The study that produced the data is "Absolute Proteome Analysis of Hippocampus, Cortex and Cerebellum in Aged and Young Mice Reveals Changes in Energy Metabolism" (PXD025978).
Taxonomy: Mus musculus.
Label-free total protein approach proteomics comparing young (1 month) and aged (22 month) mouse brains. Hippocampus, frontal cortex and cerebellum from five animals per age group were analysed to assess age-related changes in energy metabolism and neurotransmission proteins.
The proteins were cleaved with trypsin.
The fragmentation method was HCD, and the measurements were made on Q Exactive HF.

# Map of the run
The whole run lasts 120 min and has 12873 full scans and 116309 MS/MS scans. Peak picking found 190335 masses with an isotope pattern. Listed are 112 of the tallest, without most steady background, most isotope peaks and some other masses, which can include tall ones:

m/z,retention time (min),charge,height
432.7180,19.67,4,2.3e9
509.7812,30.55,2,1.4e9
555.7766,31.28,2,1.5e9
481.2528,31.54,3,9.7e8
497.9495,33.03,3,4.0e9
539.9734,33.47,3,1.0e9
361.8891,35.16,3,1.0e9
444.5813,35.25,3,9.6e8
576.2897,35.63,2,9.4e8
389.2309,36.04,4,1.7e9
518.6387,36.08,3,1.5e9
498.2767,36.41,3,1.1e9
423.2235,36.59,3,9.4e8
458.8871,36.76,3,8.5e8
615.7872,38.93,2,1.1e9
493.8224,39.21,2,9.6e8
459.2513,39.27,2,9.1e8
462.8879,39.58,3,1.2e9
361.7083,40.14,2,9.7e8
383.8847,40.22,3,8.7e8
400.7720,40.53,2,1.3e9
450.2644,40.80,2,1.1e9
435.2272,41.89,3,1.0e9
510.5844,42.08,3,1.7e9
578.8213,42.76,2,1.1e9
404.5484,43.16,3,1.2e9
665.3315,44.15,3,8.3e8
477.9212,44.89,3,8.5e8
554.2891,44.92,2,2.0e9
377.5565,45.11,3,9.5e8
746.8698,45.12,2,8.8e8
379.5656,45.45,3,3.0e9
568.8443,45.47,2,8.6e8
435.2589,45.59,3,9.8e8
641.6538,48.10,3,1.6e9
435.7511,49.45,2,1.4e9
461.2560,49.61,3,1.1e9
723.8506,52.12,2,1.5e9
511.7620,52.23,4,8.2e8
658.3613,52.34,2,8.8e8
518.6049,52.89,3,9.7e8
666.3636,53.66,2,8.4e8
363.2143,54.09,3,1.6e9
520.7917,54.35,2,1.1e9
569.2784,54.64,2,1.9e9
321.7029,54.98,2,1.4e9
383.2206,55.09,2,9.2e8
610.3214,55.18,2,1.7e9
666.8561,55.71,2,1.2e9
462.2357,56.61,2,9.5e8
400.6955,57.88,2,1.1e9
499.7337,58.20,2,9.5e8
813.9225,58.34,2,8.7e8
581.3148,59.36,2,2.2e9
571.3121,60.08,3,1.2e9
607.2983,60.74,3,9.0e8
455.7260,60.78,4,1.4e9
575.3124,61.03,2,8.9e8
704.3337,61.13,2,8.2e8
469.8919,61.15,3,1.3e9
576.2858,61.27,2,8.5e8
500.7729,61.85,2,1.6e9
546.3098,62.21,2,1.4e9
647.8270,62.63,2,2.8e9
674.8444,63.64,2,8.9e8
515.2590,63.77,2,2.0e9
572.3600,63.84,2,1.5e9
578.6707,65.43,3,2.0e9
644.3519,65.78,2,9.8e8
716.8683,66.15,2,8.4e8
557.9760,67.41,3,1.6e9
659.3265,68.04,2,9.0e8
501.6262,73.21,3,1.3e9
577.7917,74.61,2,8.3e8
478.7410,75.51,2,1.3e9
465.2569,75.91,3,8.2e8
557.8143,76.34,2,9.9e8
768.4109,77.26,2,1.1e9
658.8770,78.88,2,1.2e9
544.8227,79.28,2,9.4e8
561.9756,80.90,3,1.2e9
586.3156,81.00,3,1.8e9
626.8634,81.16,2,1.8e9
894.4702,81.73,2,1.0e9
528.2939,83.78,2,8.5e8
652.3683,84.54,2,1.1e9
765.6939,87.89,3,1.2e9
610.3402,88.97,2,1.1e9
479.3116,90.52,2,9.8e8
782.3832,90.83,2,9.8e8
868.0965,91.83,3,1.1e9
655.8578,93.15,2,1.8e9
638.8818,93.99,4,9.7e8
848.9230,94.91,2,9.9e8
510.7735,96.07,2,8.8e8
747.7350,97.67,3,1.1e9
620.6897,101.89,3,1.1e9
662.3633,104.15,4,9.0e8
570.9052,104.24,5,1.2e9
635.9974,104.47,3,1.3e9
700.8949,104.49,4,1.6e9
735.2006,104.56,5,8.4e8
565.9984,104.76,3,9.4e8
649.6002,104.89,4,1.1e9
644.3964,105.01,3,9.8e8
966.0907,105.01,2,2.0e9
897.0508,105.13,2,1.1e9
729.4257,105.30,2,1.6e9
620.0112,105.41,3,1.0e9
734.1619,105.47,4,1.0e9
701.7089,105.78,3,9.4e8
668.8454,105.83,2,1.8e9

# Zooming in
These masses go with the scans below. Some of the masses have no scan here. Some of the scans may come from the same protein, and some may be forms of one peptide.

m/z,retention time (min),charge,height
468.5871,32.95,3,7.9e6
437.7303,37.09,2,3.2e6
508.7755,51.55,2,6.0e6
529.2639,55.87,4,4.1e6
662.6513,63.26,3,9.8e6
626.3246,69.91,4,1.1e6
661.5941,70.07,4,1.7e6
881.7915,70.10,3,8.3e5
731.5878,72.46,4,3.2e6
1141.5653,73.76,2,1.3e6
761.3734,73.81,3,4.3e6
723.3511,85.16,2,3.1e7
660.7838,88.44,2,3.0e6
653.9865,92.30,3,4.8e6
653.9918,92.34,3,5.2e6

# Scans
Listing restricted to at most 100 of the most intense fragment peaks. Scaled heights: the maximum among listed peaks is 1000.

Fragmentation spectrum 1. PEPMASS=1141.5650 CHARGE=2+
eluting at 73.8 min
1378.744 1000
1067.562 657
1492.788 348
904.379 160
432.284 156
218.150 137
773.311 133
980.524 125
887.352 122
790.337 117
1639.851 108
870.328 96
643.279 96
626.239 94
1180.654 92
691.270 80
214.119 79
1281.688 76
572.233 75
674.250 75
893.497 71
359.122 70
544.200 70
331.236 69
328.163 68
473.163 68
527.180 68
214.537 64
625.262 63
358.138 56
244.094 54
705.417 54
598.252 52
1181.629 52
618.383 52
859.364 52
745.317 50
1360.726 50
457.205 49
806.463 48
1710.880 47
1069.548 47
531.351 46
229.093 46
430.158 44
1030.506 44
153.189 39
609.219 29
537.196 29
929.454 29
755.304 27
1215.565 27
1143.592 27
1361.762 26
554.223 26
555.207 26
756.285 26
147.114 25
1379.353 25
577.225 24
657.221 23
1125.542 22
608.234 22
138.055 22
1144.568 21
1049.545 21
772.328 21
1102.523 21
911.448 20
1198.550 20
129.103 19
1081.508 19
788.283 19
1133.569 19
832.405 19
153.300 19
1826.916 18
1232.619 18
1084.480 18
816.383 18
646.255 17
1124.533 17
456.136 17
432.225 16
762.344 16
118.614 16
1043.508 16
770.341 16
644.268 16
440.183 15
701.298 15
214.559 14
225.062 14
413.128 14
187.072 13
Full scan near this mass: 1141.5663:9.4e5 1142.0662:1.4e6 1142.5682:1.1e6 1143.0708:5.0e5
Assignments:
147.114	y1+
218.150	y2+
331.236	y3+
432.284	y4+
531.351	y5+
618.383	y6+
705.417	y7+
806.463	y8+
893.497	y9+
980.524	y10+
1067.562	y11+
1180.654	y12+
1281.688	y13+
1378.744	y14+
1492.788	y15+
1639.851	y16+
1710.880	y17+
214.119	b2+
328.163	b3+
457.205	b4+
572.233	b5+
790.337	b7+
904.379	b8+
1215.565	b11+
129.103	y1-H2O+
1049.545	y11-H2O+
1360.726	y14-H2O+
440.183	b4-NH3+
554.223	b5-H2O+
555.207	b5-NH3+
625.262	b6-H2O+
626.239	b6-NH3+
772.328	b7-H2O+
773.311	b7-NH3+
887.352	b8-NH3+
1084.480	b10-H2O+
1198.550	b11-NH3+
762.344	a7+
187.072	int. DA
229.093	int. NN
244.094	int. NE
358.138	int. NNE
359.122	int. NED
430.158	int. NEDA
473.163	int. NNED
ID: VNNEDAFNPTISSSTSSVTIAK, 99%
Source protein: Epidermal growth factor receptor substrate 15 (Eps15, P42567)

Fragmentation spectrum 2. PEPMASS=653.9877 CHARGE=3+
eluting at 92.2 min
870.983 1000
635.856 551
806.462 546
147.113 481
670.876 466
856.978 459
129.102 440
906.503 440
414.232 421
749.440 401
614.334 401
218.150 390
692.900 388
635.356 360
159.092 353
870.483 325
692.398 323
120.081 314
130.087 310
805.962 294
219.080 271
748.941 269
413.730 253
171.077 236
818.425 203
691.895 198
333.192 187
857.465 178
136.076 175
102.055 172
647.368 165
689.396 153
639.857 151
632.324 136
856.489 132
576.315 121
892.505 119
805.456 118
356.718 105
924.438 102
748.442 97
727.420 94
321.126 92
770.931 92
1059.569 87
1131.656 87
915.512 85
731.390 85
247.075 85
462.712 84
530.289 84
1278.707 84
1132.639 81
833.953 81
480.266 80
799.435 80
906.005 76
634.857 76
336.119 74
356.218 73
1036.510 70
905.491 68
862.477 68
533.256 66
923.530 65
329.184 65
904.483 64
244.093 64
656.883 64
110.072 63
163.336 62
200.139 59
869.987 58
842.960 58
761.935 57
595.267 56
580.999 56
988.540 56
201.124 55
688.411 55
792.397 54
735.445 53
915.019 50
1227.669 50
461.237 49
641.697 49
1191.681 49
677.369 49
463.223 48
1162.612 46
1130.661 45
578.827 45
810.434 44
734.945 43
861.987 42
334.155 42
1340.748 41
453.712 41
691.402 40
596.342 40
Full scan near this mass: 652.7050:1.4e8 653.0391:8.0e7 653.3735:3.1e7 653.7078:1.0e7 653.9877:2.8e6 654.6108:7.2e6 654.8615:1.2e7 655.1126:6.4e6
Assignments:
147.113	y1+
1191.681	y10+
596.342	y10++
1278.707	y11+
639.857	y11++
689.396	y12++
770.931	y13++
799.435	y14++
247.075	b2+
129.102	y1-H2O+
130.087	y1-NH3+
219.080	a2+
102.055	imm E
120.081	imm F
136.076	imm Y
ID: DMDGYVSGLEVRETFLK picked at isotope +1, 85%
Source protein: Epidermal growth factor receptor substrate 15 (Eps15, P42567)

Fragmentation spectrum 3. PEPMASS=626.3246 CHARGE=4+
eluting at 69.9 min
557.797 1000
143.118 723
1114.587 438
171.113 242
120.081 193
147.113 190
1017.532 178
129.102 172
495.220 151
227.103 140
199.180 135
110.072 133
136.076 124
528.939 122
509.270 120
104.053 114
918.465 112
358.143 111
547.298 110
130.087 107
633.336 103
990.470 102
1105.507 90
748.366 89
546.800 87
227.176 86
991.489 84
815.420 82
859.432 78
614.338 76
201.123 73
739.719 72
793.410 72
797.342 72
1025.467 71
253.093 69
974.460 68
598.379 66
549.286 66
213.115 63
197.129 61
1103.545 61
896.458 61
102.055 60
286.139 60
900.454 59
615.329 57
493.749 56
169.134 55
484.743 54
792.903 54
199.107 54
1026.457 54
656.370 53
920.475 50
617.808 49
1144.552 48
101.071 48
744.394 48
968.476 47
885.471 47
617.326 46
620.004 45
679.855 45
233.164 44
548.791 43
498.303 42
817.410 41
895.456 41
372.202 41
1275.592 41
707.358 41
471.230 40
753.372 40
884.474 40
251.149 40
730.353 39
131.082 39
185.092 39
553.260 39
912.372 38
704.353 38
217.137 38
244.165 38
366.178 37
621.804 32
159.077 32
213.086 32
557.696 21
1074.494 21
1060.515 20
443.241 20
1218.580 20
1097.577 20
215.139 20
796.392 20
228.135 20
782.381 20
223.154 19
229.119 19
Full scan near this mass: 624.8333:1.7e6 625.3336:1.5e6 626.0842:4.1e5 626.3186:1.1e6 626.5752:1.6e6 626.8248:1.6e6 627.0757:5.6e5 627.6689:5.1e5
Assignments:
147.113	y1+
920.475	y8+
1017.532	y9+
509.270	y9++
1114.587	y10+
557.797	y10++
372.202	y10+++
614.338	y11++
679.855	y12++
744.394	y13++
792.903	y14++
528.939	y14+++
707.358	y19+++
739.719	y20+++
171.113	b2+
286.139	b3+
817.410	b8+
918.465	b9+
1144.552	b11+
1275.592	b12+
129.102	y1-H2O+
130.087	y1-NH3+
1097.577	y10-NH3+
548.791	y10-H2O++
549.286	y10-NH3++
900.454	b9-H2O+
143.118	a2+
185.092	int. PS
197.129	int. LT-H2O
199.107	int. TP
201.123	int. SL
213.086	int. DP
215.139	int. LT
227.103	int. PE
229.119	int. ID
358.143	int. PEM
471.230	int. PEMI
633.336	int. PPHSLT
101.071	imm Q
102.055	imm E
104.053	imm M
110.072	imm H
793.410	y14++ M+1
ID: GIDPPHSLTPEMIPPSDRSSLQK, 99%
Source protein: Epidermal growth factor receptor substrate 15 (Eps15, P42567)

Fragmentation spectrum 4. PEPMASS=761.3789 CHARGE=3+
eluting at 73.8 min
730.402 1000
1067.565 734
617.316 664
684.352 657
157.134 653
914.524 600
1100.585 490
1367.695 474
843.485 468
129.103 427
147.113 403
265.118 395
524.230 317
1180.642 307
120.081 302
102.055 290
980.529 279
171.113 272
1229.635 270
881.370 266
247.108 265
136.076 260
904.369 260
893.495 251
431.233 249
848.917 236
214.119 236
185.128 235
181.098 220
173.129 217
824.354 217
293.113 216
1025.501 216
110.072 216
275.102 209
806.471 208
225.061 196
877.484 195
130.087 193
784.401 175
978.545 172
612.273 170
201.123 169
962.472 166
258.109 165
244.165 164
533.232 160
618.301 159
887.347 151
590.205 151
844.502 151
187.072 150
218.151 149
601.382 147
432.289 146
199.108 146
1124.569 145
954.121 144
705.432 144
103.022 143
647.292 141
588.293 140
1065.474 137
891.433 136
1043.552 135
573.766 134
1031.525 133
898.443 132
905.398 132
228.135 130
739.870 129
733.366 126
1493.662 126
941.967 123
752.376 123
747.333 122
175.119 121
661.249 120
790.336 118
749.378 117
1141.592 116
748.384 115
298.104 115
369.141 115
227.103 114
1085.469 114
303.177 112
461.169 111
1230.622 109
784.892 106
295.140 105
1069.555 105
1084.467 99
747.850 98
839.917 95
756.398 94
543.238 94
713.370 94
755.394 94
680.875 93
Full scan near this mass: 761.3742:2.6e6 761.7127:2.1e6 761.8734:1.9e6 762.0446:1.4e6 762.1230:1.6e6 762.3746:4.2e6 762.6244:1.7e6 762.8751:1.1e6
The same neutral mass as scan 1, at another charge and at about the same time. The peaks in common include scan 1's y1+, y2+, y4+, y8+, y9+, y10+, y11+ and y12+.
Assignments:
147.113	y1+
218.151	y2+
432.289	y4+
806.471	y8+
893.495	y9+
980.529	y10+
1067.565	y11+
1180.642	y12+
214.119	b2+
790.336	b7+
129.103	y1-H2O+
130.087	y1-NH3+
201.123	y2-NH3+
680.875	y14-H2O++
887.347	b8-NH3+
1084.467	b10-H2O+
102.055	imm E
120.081	imm F
1085.469	b10-H2O+ M+1
ID: VNNEDAFNPTISSSTSSVTIAK, 99%
Source protein: Epidermal growth factor receptor substrate 15 (Eps15, P42567)

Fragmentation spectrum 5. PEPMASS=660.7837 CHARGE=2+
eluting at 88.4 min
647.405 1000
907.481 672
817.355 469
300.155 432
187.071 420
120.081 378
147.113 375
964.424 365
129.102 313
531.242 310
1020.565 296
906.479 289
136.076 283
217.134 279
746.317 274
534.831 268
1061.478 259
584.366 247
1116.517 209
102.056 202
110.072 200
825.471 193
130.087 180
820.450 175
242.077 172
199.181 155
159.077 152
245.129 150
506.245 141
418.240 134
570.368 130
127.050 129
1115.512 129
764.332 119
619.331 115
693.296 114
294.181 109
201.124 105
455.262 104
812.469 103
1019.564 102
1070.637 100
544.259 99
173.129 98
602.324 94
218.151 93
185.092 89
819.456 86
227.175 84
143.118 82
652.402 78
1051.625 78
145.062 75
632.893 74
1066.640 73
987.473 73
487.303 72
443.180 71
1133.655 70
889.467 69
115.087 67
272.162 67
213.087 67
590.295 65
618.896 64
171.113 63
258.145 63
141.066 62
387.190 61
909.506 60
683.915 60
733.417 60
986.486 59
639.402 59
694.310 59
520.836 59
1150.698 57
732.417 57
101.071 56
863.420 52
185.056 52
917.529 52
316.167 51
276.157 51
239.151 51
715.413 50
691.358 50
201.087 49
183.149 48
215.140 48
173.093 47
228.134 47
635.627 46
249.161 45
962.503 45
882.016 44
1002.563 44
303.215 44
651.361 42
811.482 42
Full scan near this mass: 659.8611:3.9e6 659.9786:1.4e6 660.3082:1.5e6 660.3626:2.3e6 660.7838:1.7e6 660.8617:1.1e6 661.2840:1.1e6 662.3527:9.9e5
Assignments:
147.113	y1+
294.181	y2+
544.259	y4+
746.317	y6+
817.355	y7+
964.424	y8+
1061.478	y9+
531.242	y9++
145.062	b2+
129.102	y1-H2O+
130.087	y1-NH3+
127.050	b2-H2O+
242.077	b3-H2O+
316.167	int. PFA
120.081	imm F
ID: GSDPFASDCFFK, 99%
Source protein: Epidermal growth factor receptor substrate 15 (Eps15, P42567)
Likely interfering peptide: GELLSSLLTEEK/2 at m/z 659.86, with b2+ 187.071, y2+ 276.157, b3+ 300.155, y4+ 506.245, y5+ 619.331, y6+ 732.417, y8+ 906.479, y9+ 1019.564

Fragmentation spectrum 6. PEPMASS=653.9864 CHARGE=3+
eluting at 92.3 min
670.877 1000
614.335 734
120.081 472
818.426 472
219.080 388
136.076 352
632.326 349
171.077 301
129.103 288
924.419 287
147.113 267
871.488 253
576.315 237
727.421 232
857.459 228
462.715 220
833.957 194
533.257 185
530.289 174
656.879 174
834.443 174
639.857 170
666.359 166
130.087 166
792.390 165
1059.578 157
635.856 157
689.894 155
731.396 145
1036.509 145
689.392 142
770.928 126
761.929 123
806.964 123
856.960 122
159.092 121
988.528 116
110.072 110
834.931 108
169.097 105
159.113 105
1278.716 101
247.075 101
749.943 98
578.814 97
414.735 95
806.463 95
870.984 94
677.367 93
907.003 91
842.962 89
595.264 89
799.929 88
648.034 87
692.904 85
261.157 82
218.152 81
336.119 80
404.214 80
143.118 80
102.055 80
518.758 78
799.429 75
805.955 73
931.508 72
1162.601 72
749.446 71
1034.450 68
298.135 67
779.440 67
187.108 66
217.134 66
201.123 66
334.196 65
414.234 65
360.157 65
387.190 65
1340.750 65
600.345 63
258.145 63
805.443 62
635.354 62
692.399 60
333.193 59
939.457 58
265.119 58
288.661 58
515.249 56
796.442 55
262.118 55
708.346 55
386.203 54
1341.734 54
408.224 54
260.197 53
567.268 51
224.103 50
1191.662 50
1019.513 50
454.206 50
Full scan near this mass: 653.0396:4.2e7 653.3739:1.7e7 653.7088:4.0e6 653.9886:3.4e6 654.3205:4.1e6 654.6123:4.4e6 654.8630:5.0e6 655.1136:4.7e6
Assignments:
147.113	y1+
260.197	y2+
1191.662	y10+
1278.716	y11+
639.857	y11++
689.392	y12++
770.928	y13++
799.429	y14++
856.960	y15++
247.075	b2+
129.103	y1-H2O+
130.087	y1-NH3+
761.929	y13-H2O++
219.080	a2+
102.055	imm E
120.081	imm F
136.076	imm Y
689.894	y12++ M+1
799.929	y14++ M+1
857.459	y15++ M+1
ID: DMDGYVSGLEVRETFLK picked at isotope +1, 90%
Source protein: Epidermal growth factor receptor substrate 15 (Eps15, P42567)

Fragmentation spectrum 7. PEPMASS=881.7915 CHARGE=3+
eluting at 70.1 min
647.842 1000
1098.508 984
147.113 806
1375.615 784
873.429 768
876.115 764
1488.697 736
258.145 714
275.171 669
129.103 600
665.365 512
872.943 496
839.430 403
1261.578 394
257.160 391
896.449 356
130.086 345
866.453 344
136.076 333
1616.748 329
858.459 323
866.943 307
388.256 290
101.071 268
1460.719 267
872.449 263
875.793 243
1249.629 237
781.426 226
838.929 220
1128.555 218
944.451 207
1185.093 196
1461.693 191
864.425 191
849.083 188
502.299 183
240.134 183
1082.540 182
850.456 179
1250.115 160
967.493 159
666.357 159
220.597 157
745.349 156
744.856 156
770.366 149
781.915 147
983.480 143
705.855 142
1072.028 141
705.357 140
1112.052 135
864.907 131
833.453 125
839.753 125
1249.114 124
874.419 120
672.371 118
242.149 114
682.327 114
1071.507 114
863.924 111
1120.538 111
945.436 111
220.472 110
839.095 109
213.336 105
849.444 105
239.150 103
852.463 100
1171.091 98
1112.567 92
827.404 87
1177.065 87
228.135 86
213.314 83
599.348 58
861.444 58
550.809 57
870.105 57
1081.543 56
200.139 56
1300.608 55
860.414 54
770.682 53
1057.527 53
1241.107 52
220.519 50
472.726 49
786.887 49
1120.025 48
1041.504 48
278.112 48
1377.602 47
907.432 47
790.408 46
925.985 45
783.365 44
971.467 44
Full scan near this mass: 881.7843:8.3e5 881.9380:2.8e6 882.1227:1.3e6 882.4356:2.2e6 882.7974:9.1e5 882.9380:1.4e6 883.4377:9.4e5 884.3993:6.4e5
Assignments:
147.113	y1+
275.171	y2+
388.256	y3+
502.299	y4+
672.371	y11++
850.456	y14++
839.095	y21+++
944.451	b8+
472.726	b8++
1057.527	b9+
1300.608	b11+
971.467	b16++
1071.507	b18++
1128.555	b19++
1185.093	b20++
1249.114	b21++
129.103	y1-H2O+
130.086	y1-NH3+
257.160	y2-H2O+
258.145	y2-NH3+
1171.091	y20-H2O++
1249.629	y21-NH3++
1120.025	b19-NH3++
101.071	a1+
875.793	parent-H2O+++
876.115	parent-NH3+++
ID: QRTSEVQDLQDEVQRESINLQK, 90%
Source protein: Epidermal growth factor receptor substrate 15 (Eps15, P42567)

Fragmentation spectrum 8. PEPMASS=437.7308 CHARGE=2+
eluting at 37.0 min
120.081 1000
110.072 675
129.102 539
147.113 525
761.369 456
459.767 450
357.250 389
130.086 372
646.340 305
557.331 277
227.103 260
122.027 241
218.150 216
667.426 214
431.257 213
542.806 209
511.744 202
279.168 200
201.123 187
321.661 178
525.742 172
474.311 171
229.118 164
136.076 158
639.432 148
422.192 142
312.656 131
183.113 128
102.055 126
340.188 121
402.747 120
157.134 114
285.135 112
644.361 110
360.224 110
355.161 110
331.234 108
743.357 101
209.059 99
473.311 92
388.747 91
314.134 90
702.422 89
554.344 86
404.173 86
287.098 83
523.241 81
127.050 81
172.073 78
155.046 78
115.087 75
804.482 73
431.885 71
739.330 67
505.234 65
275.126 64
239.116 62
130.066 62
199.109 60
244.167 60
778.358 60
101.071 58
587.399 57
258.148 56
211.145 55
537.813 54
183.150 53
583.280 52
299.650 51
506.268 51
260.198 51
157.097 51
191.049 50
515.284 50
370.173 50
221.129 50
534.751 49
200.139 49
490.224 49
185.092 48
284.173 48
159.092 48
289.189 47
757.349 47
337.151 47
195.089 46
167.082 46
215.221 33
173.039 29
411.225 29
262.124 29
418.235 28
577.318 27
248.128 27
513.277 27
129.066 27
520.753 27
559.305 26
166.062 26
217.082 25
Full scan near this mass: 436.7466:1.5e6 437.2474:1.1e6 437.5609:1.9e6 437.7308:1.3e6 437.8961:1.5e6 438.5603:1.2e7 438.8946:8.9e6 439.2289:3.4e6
Assignments:
147.113	y1+
260.198	y2+
357.250	y3+
559.305	y5+
646.340	y6+
761.369	y7+
229.118	b2+
129.102	y1-H2O+
130.086	y1-NH3+
743.357	y7-H2O+
201.123	a2+
ID: LDSSDPLK, 99%
Source protein: Epidermal growth factor receptor substrate 15 (Eps15, P42567)
Likely interfering peptide: FHHTFSPEIAK/3 at m/z 438.56, with y2+ 218.150, b2+ 285.135, y3+ 331.234, b3+ 422.192, b4+ 523.241, y5+ 557.331, y6+ 644.361

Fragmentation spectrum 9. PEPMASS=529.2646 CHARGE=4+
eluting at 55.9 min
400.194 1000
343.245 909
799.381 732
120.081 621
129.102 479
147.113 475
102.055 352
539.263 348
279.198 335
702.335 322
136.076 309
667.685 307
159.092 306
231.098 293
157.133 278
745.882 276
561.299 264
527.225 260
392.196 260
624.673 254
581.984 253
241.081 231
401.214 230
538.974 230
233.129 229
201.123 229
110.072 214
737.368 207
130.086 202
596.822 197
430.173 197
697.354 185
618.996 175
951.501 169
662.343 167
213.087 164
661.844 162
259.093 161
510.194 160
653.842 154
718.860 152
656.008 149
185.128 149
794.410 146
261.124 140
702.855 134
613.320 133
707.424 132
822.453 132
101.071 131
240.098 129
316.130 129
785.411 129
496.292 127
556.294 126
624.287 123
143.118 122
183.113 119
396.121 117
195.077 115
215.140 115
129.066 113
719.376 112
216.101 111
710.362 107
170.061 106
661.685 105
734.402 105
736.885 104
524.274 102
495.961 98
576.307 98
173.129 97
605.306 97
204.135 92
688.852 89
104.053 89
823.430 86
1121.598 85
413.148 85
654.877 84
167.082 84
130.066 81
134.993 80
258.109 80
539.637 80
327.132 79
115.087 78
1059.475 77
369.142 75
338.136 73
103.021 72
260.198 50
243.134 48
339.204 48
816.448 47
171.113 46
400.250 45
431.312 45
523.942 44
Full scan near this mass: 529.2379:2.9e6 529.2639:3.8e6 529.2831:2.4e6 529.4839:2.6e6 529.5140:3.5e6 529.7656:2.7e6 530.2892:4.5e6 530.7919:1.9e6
Assignments:
147.113	y1+
431.312	y3+
707.424	y5+
822.453	y6+
951.501	y7+
1121.598	y9+
561.299	y9++
596.822	y10++
653.842	y11++
697.354	y12++
745.882	y13++
794.410	y14++
316.130	b2+
430.173	b3+
527.225	b4+
624.287	b5+
129.102	y1-H2O+
130.086	y1-NH3+
524.274	y8-NH3++
688.852	y12-NH3++
736.885	y13-H2O++
737.368	y13-NH3++
785.411	y14-H2O++
413.148	b3-NH3+
510.194	b4-NH3+
102.055	imm E
120.081	imm F
159.092	imm W
ID: WENPPPSNAGLEDFERKK, 99%
Source protein: cAMP-dependent protein kinase catalytic subunit beta (Prkacb, P68181)

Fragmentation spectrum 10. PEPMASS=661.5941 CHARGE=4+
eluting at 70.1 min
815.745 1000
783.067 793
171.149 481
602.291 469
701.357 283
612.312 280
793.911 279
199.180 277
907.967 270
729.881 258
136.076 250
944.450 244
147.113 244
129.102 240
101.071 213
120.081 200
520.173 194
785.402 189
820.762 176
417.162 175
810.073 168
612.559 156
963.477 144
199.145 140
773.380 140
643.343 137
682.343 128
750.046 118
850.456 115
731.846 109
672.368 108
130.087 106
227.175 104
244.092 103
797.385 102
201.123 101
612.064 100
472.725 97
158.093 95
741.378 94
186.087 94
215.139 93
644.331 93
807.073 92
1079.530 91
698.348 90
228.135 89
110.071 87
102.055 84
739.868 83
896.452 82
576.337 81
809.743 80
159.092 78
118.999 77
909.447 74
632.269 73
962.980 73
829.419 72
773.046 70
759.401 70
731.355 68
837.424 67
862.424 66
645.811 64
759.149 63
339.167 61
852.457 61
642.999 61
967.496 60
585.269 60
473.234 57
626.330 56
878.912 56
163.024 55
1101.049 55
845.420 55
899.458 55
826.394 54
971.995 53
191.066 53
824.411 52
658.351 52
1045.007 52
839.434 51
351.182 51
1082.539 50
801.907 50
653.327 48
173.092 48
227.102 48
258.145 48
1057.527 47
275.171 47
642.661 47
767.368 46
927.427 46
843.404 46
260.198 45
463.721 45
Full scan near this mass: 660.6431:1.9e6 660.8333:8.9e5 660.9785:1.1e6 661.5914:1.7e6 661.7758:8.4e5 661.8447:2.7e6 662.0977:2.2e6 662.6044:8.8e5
Same neutral mass as scan 7, in a different charge state and at about the same time. Shared peaks include that scan's b8+, b8++, b9+, y1+, y2+, y11++ and y14++.
Assignments:
147.113	y1+
275.171	y2+
672.368	y11++
729.881	y12++
793.911	y13++
850.456	y14++
907.967	y15++
971.995	y16++
602.291	b5+
701.357	b6+
351.182	b6++
829.419	b7+
944.450	b8+
472.725	b8++
1057.527	b9+
129.102	y1-H2O+
130.087	y1-NH3+
258.145	y2-NH3+
785.402	y13-NH3++
899.458	y15-NH3++
963.477	y16-NH3++
585.269	b5-NH3+
463.721	b8-H2O++
101.071	a1+
102.055	imm E
ID: QRTSEVQDLQDEVQRESINLQK, 90%
Source protein: Epidermal growth factor receptor substrate 15 (Eps15, P42567)

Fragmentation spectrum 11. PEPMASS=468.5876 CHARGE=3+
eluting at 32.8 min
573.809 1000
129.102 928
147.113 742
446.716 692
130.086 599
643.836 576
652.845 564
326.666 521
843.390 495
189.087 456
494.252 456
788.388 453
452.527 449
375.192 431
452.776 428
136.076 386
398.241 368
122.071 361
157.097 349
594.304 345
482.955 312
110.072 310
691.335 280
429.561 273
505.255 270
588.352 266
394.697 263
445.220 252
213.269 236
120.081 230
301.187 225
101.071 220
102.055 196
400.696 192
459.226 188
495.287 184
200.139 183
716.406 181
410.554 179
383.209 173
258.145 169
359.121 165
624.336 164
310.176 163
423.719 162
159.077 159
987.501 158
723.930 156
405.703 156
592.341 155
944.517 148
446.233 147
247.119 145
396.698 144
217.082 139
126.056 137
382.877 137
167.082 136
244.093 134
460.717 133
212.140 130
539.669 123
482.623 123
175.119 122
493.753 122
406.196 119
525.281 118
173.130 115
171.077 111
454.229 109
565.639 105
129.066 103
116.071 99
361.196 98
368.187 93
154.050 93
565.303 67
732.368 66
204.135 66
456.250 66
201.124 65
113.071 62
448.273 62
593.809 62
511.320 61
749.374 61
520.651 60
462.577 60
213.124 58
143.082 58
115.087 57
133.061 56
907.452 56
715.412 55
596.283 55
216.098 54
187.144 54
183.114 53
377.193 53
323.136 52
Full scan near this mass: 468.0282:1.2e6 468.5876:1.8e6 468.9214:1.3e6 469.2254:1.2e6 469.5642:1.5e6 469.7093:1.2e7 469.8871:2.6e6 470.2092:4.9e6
Assignments:
147.113	y1+
204.135	y2+
301.187	y3+
398.241	y4+
495.287	y5+
592.341	y6+
525.281	y10++
573.809	y11++
382.877	y11+++
624.336	y12++
652.845	y13++
157.097	b2+
258.145	b3+
456.250	b5+
130.086	y1-NH3+
565.303	y11-NH3++
643.836	y13-H2O++
446.233	b9-H2O++
446.716	b9-NH3++
129.102	a2+
462.577	parent-H2O+++
383.209	y11+++ M+1
ID: VGTPTRPCPPPPGK, 99%
Source protein: Epidermal growth factor receptor substrate 15 (Eps15, P42567)

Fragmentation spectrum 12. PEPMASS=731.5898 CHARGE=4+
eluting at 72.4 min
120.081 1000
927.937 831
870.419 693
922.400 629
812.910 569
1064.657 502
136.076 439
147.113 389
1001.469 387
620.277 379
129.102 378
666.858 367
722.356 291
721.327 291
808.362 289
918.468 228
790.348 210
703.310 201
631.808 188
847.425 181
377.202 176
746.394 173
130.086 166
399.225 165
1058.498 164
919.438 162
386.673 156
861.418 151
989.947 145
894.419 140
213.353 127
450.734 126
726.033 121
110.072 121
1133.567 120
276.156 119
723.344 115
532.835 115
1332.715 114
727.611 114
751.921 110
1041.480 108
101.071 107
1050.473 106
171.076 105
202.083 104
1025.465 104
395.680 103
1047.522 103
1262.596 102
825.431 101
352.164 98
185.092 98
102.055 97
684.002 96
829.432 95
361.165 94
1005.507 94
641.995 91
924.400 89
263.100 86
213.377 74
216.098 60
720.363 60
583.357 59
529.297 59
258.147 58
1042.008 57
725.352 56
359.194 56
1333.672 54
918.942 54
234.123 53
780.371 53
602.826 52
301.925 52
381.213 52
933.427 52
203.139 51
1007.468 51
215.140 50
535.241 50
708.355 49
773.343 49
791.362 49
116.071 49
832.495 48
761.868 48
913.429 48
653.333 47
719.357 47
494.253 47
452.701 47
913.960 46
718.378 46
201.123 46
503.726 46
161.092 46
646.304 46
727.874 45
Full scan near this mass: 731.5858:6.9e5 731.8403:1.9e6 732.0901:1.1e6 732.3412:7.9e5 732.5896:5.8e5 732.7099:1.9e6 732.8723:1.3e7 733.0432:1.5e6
Assignments:
147.113	y1+
276.156	y2+
377.202	y3+
832.495	y7+
1332.715	y11+
666.858	y11++
812.910	y13++
870.419	y14++
927.937	y15++
1001.469	y16++
1058.498	y17++
620.277	b6+
721.327	b7+
361.165	b7++
808.362	b8+
922.400	b9+
535.241	b10++
129.102	y1-H2O+
130.086	y1-NH3+
258.147	y2-H2O+
359.194	y3-H2O+
529.297	y9-NH3++
722.356	y12-H2O++
861.418	y14-H2O++
918.942	y15-H2O++
919.438	y15-NH3++
703.310	b7-H2O+
352.164	b7-H2O++
790.348	b8-H2O+
395.680	b8-H2O++
452.701	b9-H2O++
780.371	a8+
201.123	int. SI
202.083	int. SN
215.140	int. IT
102.055	imm E
120.081	imm F
136.076	imm Y
ID: FRGSGDTSNFDDYEEEEIRVSITEK, 99%
Source protein: cAMP-dependent protein kinase catalytic subunit beta (Prkacb, P68181)

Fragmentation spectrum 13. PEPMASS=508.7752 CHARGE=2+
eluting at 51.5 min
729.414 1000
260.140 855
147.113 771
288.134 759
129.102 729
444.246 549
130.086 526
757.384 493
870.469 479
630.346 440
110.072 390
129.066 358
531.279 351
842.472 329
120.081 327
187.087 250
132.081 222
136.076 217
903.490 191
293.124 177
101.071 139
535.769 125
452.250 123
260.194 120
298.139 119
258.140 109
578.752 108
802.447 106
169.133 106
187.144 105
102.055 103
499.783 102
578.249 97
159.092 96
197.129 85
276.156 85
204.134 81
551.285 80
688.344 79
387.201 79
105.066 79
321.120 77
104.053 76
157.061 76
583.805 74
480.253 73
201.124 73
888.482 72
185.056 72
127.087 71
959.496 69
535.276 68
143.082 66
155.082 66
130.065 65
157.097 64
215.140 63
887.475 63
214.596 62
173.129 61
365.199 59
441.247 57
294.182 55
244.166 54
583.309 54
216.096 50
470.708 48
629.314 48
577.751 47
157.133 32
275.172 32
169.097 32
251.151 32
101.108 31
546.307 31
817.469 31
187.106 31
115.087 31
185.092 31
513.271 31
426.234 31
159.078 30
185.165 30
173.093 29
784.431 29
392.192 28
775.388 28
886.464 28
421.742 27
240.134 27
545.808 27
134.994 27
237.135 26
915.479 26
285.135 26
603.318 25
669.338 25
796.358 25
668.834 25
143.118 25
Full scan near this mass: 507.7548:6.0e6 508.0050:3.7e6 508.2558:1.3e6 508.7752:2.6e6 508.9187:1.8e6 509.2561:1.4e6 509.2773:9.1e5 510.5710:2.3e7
Assignments:
147.113	y1+
276.156	y2+
444.246	y4+
531.279	y5+
630.346	y6+
729.414	y7+
288.134	b2+
387.201	b3+
129.102	y1-H2O+
130.086	y1-NH3+
426.234	y4-H2O+
513.271	y5-H2O+
260.140	a2+
157.097	int. SP-CO
169.097	int. PA
185.092	int. SP
298.139	int. PAE
101.108	imm K
102.055	imm E
159.092	imm W
ID: TWVVSPAEK, 99%
Source protein: Epidermal growth factor receptor substrate 15 (Eps15, P42567)

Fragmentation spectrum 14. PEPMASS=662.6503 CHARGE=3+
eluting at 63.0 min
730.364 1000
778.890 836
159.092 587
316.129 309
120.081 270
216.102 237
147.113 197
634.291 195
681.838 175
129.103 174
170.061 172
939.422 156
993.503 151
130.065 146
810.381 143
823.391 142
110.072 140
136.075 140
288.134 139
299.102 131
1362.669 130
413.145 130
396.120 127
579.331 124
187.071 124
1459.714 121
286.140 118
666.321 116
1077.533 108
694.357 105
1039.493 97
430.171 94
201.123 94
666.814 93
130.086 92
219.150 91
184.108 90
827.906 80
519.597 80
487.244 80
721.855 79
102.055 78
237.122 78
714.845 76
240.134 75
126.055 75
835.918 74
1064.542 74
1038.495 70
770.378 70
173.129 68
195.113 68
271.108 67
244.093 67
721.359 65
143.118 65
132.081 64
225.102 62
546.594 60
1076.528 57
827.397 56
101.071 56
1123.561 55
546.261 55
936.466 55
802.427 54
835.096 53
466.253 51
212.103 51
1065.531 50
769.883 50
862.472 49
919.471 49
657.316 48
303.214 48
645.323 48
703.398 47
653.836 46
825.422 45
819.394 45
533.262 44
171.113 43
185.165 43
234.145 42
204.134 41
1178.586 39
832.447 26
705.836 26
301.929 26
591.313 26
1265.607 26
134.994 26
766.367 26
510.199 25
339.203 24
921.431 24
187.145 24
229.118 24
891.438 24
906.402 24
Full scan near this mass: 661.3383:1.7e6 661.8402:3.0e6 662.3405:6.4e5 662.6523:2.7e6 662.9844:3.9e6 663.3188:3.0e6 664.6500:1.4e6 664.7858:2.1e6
Compared with scan 9, this peptide measures about 128.10 Da lighter. Recurring here: that scan's b2+, b3+ and y1+. Shifted by that mass: that scan's y3+ to 303.214 (y2+ here), y5+ to 579.331 (y4+ here), y6+ to 694.357 (y5+ here), y7+ to 823.391 (y6+ here), y9+ to 993.503 (y8+ here).
Assignments:
147.113	y1+
303.214	y2+
579.331	y4+
694.357	y5+
823.391	y6+
936.466	y7+
993.503	y8+
1064.542	y9+
1178.586	y10+
1265.607	y11+
1362.669	y12+
681.838	y12++
1459.714	y13+
730.364	y13++
778.890	y14++
519.597	y14+++
835.918	y15++
316.129	b2+
430.171	b3+
129.103	y1-H2O+
130.086	y1-NH3+
721.359	y13-H2O++
721.855	y13-NH3++
769.883	y14-H2O++
770.378	y14-NH3++
827.397	y15-NH3++
891.438	y16-H2O++
413.145	b3-NH3+
510.199	b4-NH3+
288.134	a2+
143.118	int. GL-CO
171.113	int. GL
184.108	int. NP-CO
195.113	int. PP
212.103	int. NP
244.093	int. EN
102.055	imm E
120.081	imm F
159.092	imm W
ID: WENPPPSNAGLEDFERK, 99%
Source protein: cAMP-dependent protein kinase catalytic subunit beta (Prkacb, P68181)

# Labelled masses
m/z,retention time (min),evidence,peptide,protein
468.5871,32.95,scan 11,VGTPTRPCPPPPGK,Eps15
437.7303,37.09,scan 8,LDSSDPLK,Eps15
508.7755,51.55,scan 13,TWVVSPAEK,Eps15
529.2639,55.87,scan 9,WENPPPSNAGLEDFERKK,Prkacb
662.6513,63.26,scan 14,WENPPPSNAGLEDFERK,Prkacb
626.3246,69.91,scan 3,GIDPPHSLTPEMIPPSDRSSLQK,Eps15
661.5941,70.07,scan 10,QRTSEVQDLQDEVQRESINLQK,Eps15
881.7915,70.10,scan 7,QRTSEVQDLQDEVQRESINLQK,Eps15
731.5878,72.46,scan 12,FRGSGDTSNFDDYEEEEIRVSITEK,Prkacb
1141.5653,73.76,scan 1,VNNEDAFNPTISSSTSSVTIAK,Eps15
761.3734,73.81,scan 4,VNNEDAFNPTISSSTSSVTIAK,Eps15
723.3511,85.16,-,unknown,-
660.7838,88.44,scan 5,GSDPFASDCFFK,Eps15
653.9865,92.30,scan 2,DMDGYVSGLEVRETFLK picked at isotope +1,Eps15
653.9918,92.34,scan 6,DMDGYVSGLEVRETFLK picked at isotope +1,Eps15

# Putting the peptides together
- Scans 1, 2, 3, 4, 5, 6, 7, 8, 10, 11 and 13: 8 peptides of Epidermal growth factor receptor substrate 15 (Eps15, P42567). These scans cover residues 217-225, 238-254, 296-318, 365-386, 649-660, 735-756, 777-790 and 796-803 of its 897 residues.
- Scans 9, 12 and 14: 3 peptides of cAMP-dependent protein kinase catalytic subunit beta (Prkacb, P68181). These scans cover residues 31-48 and 319-343 of its 351 residues.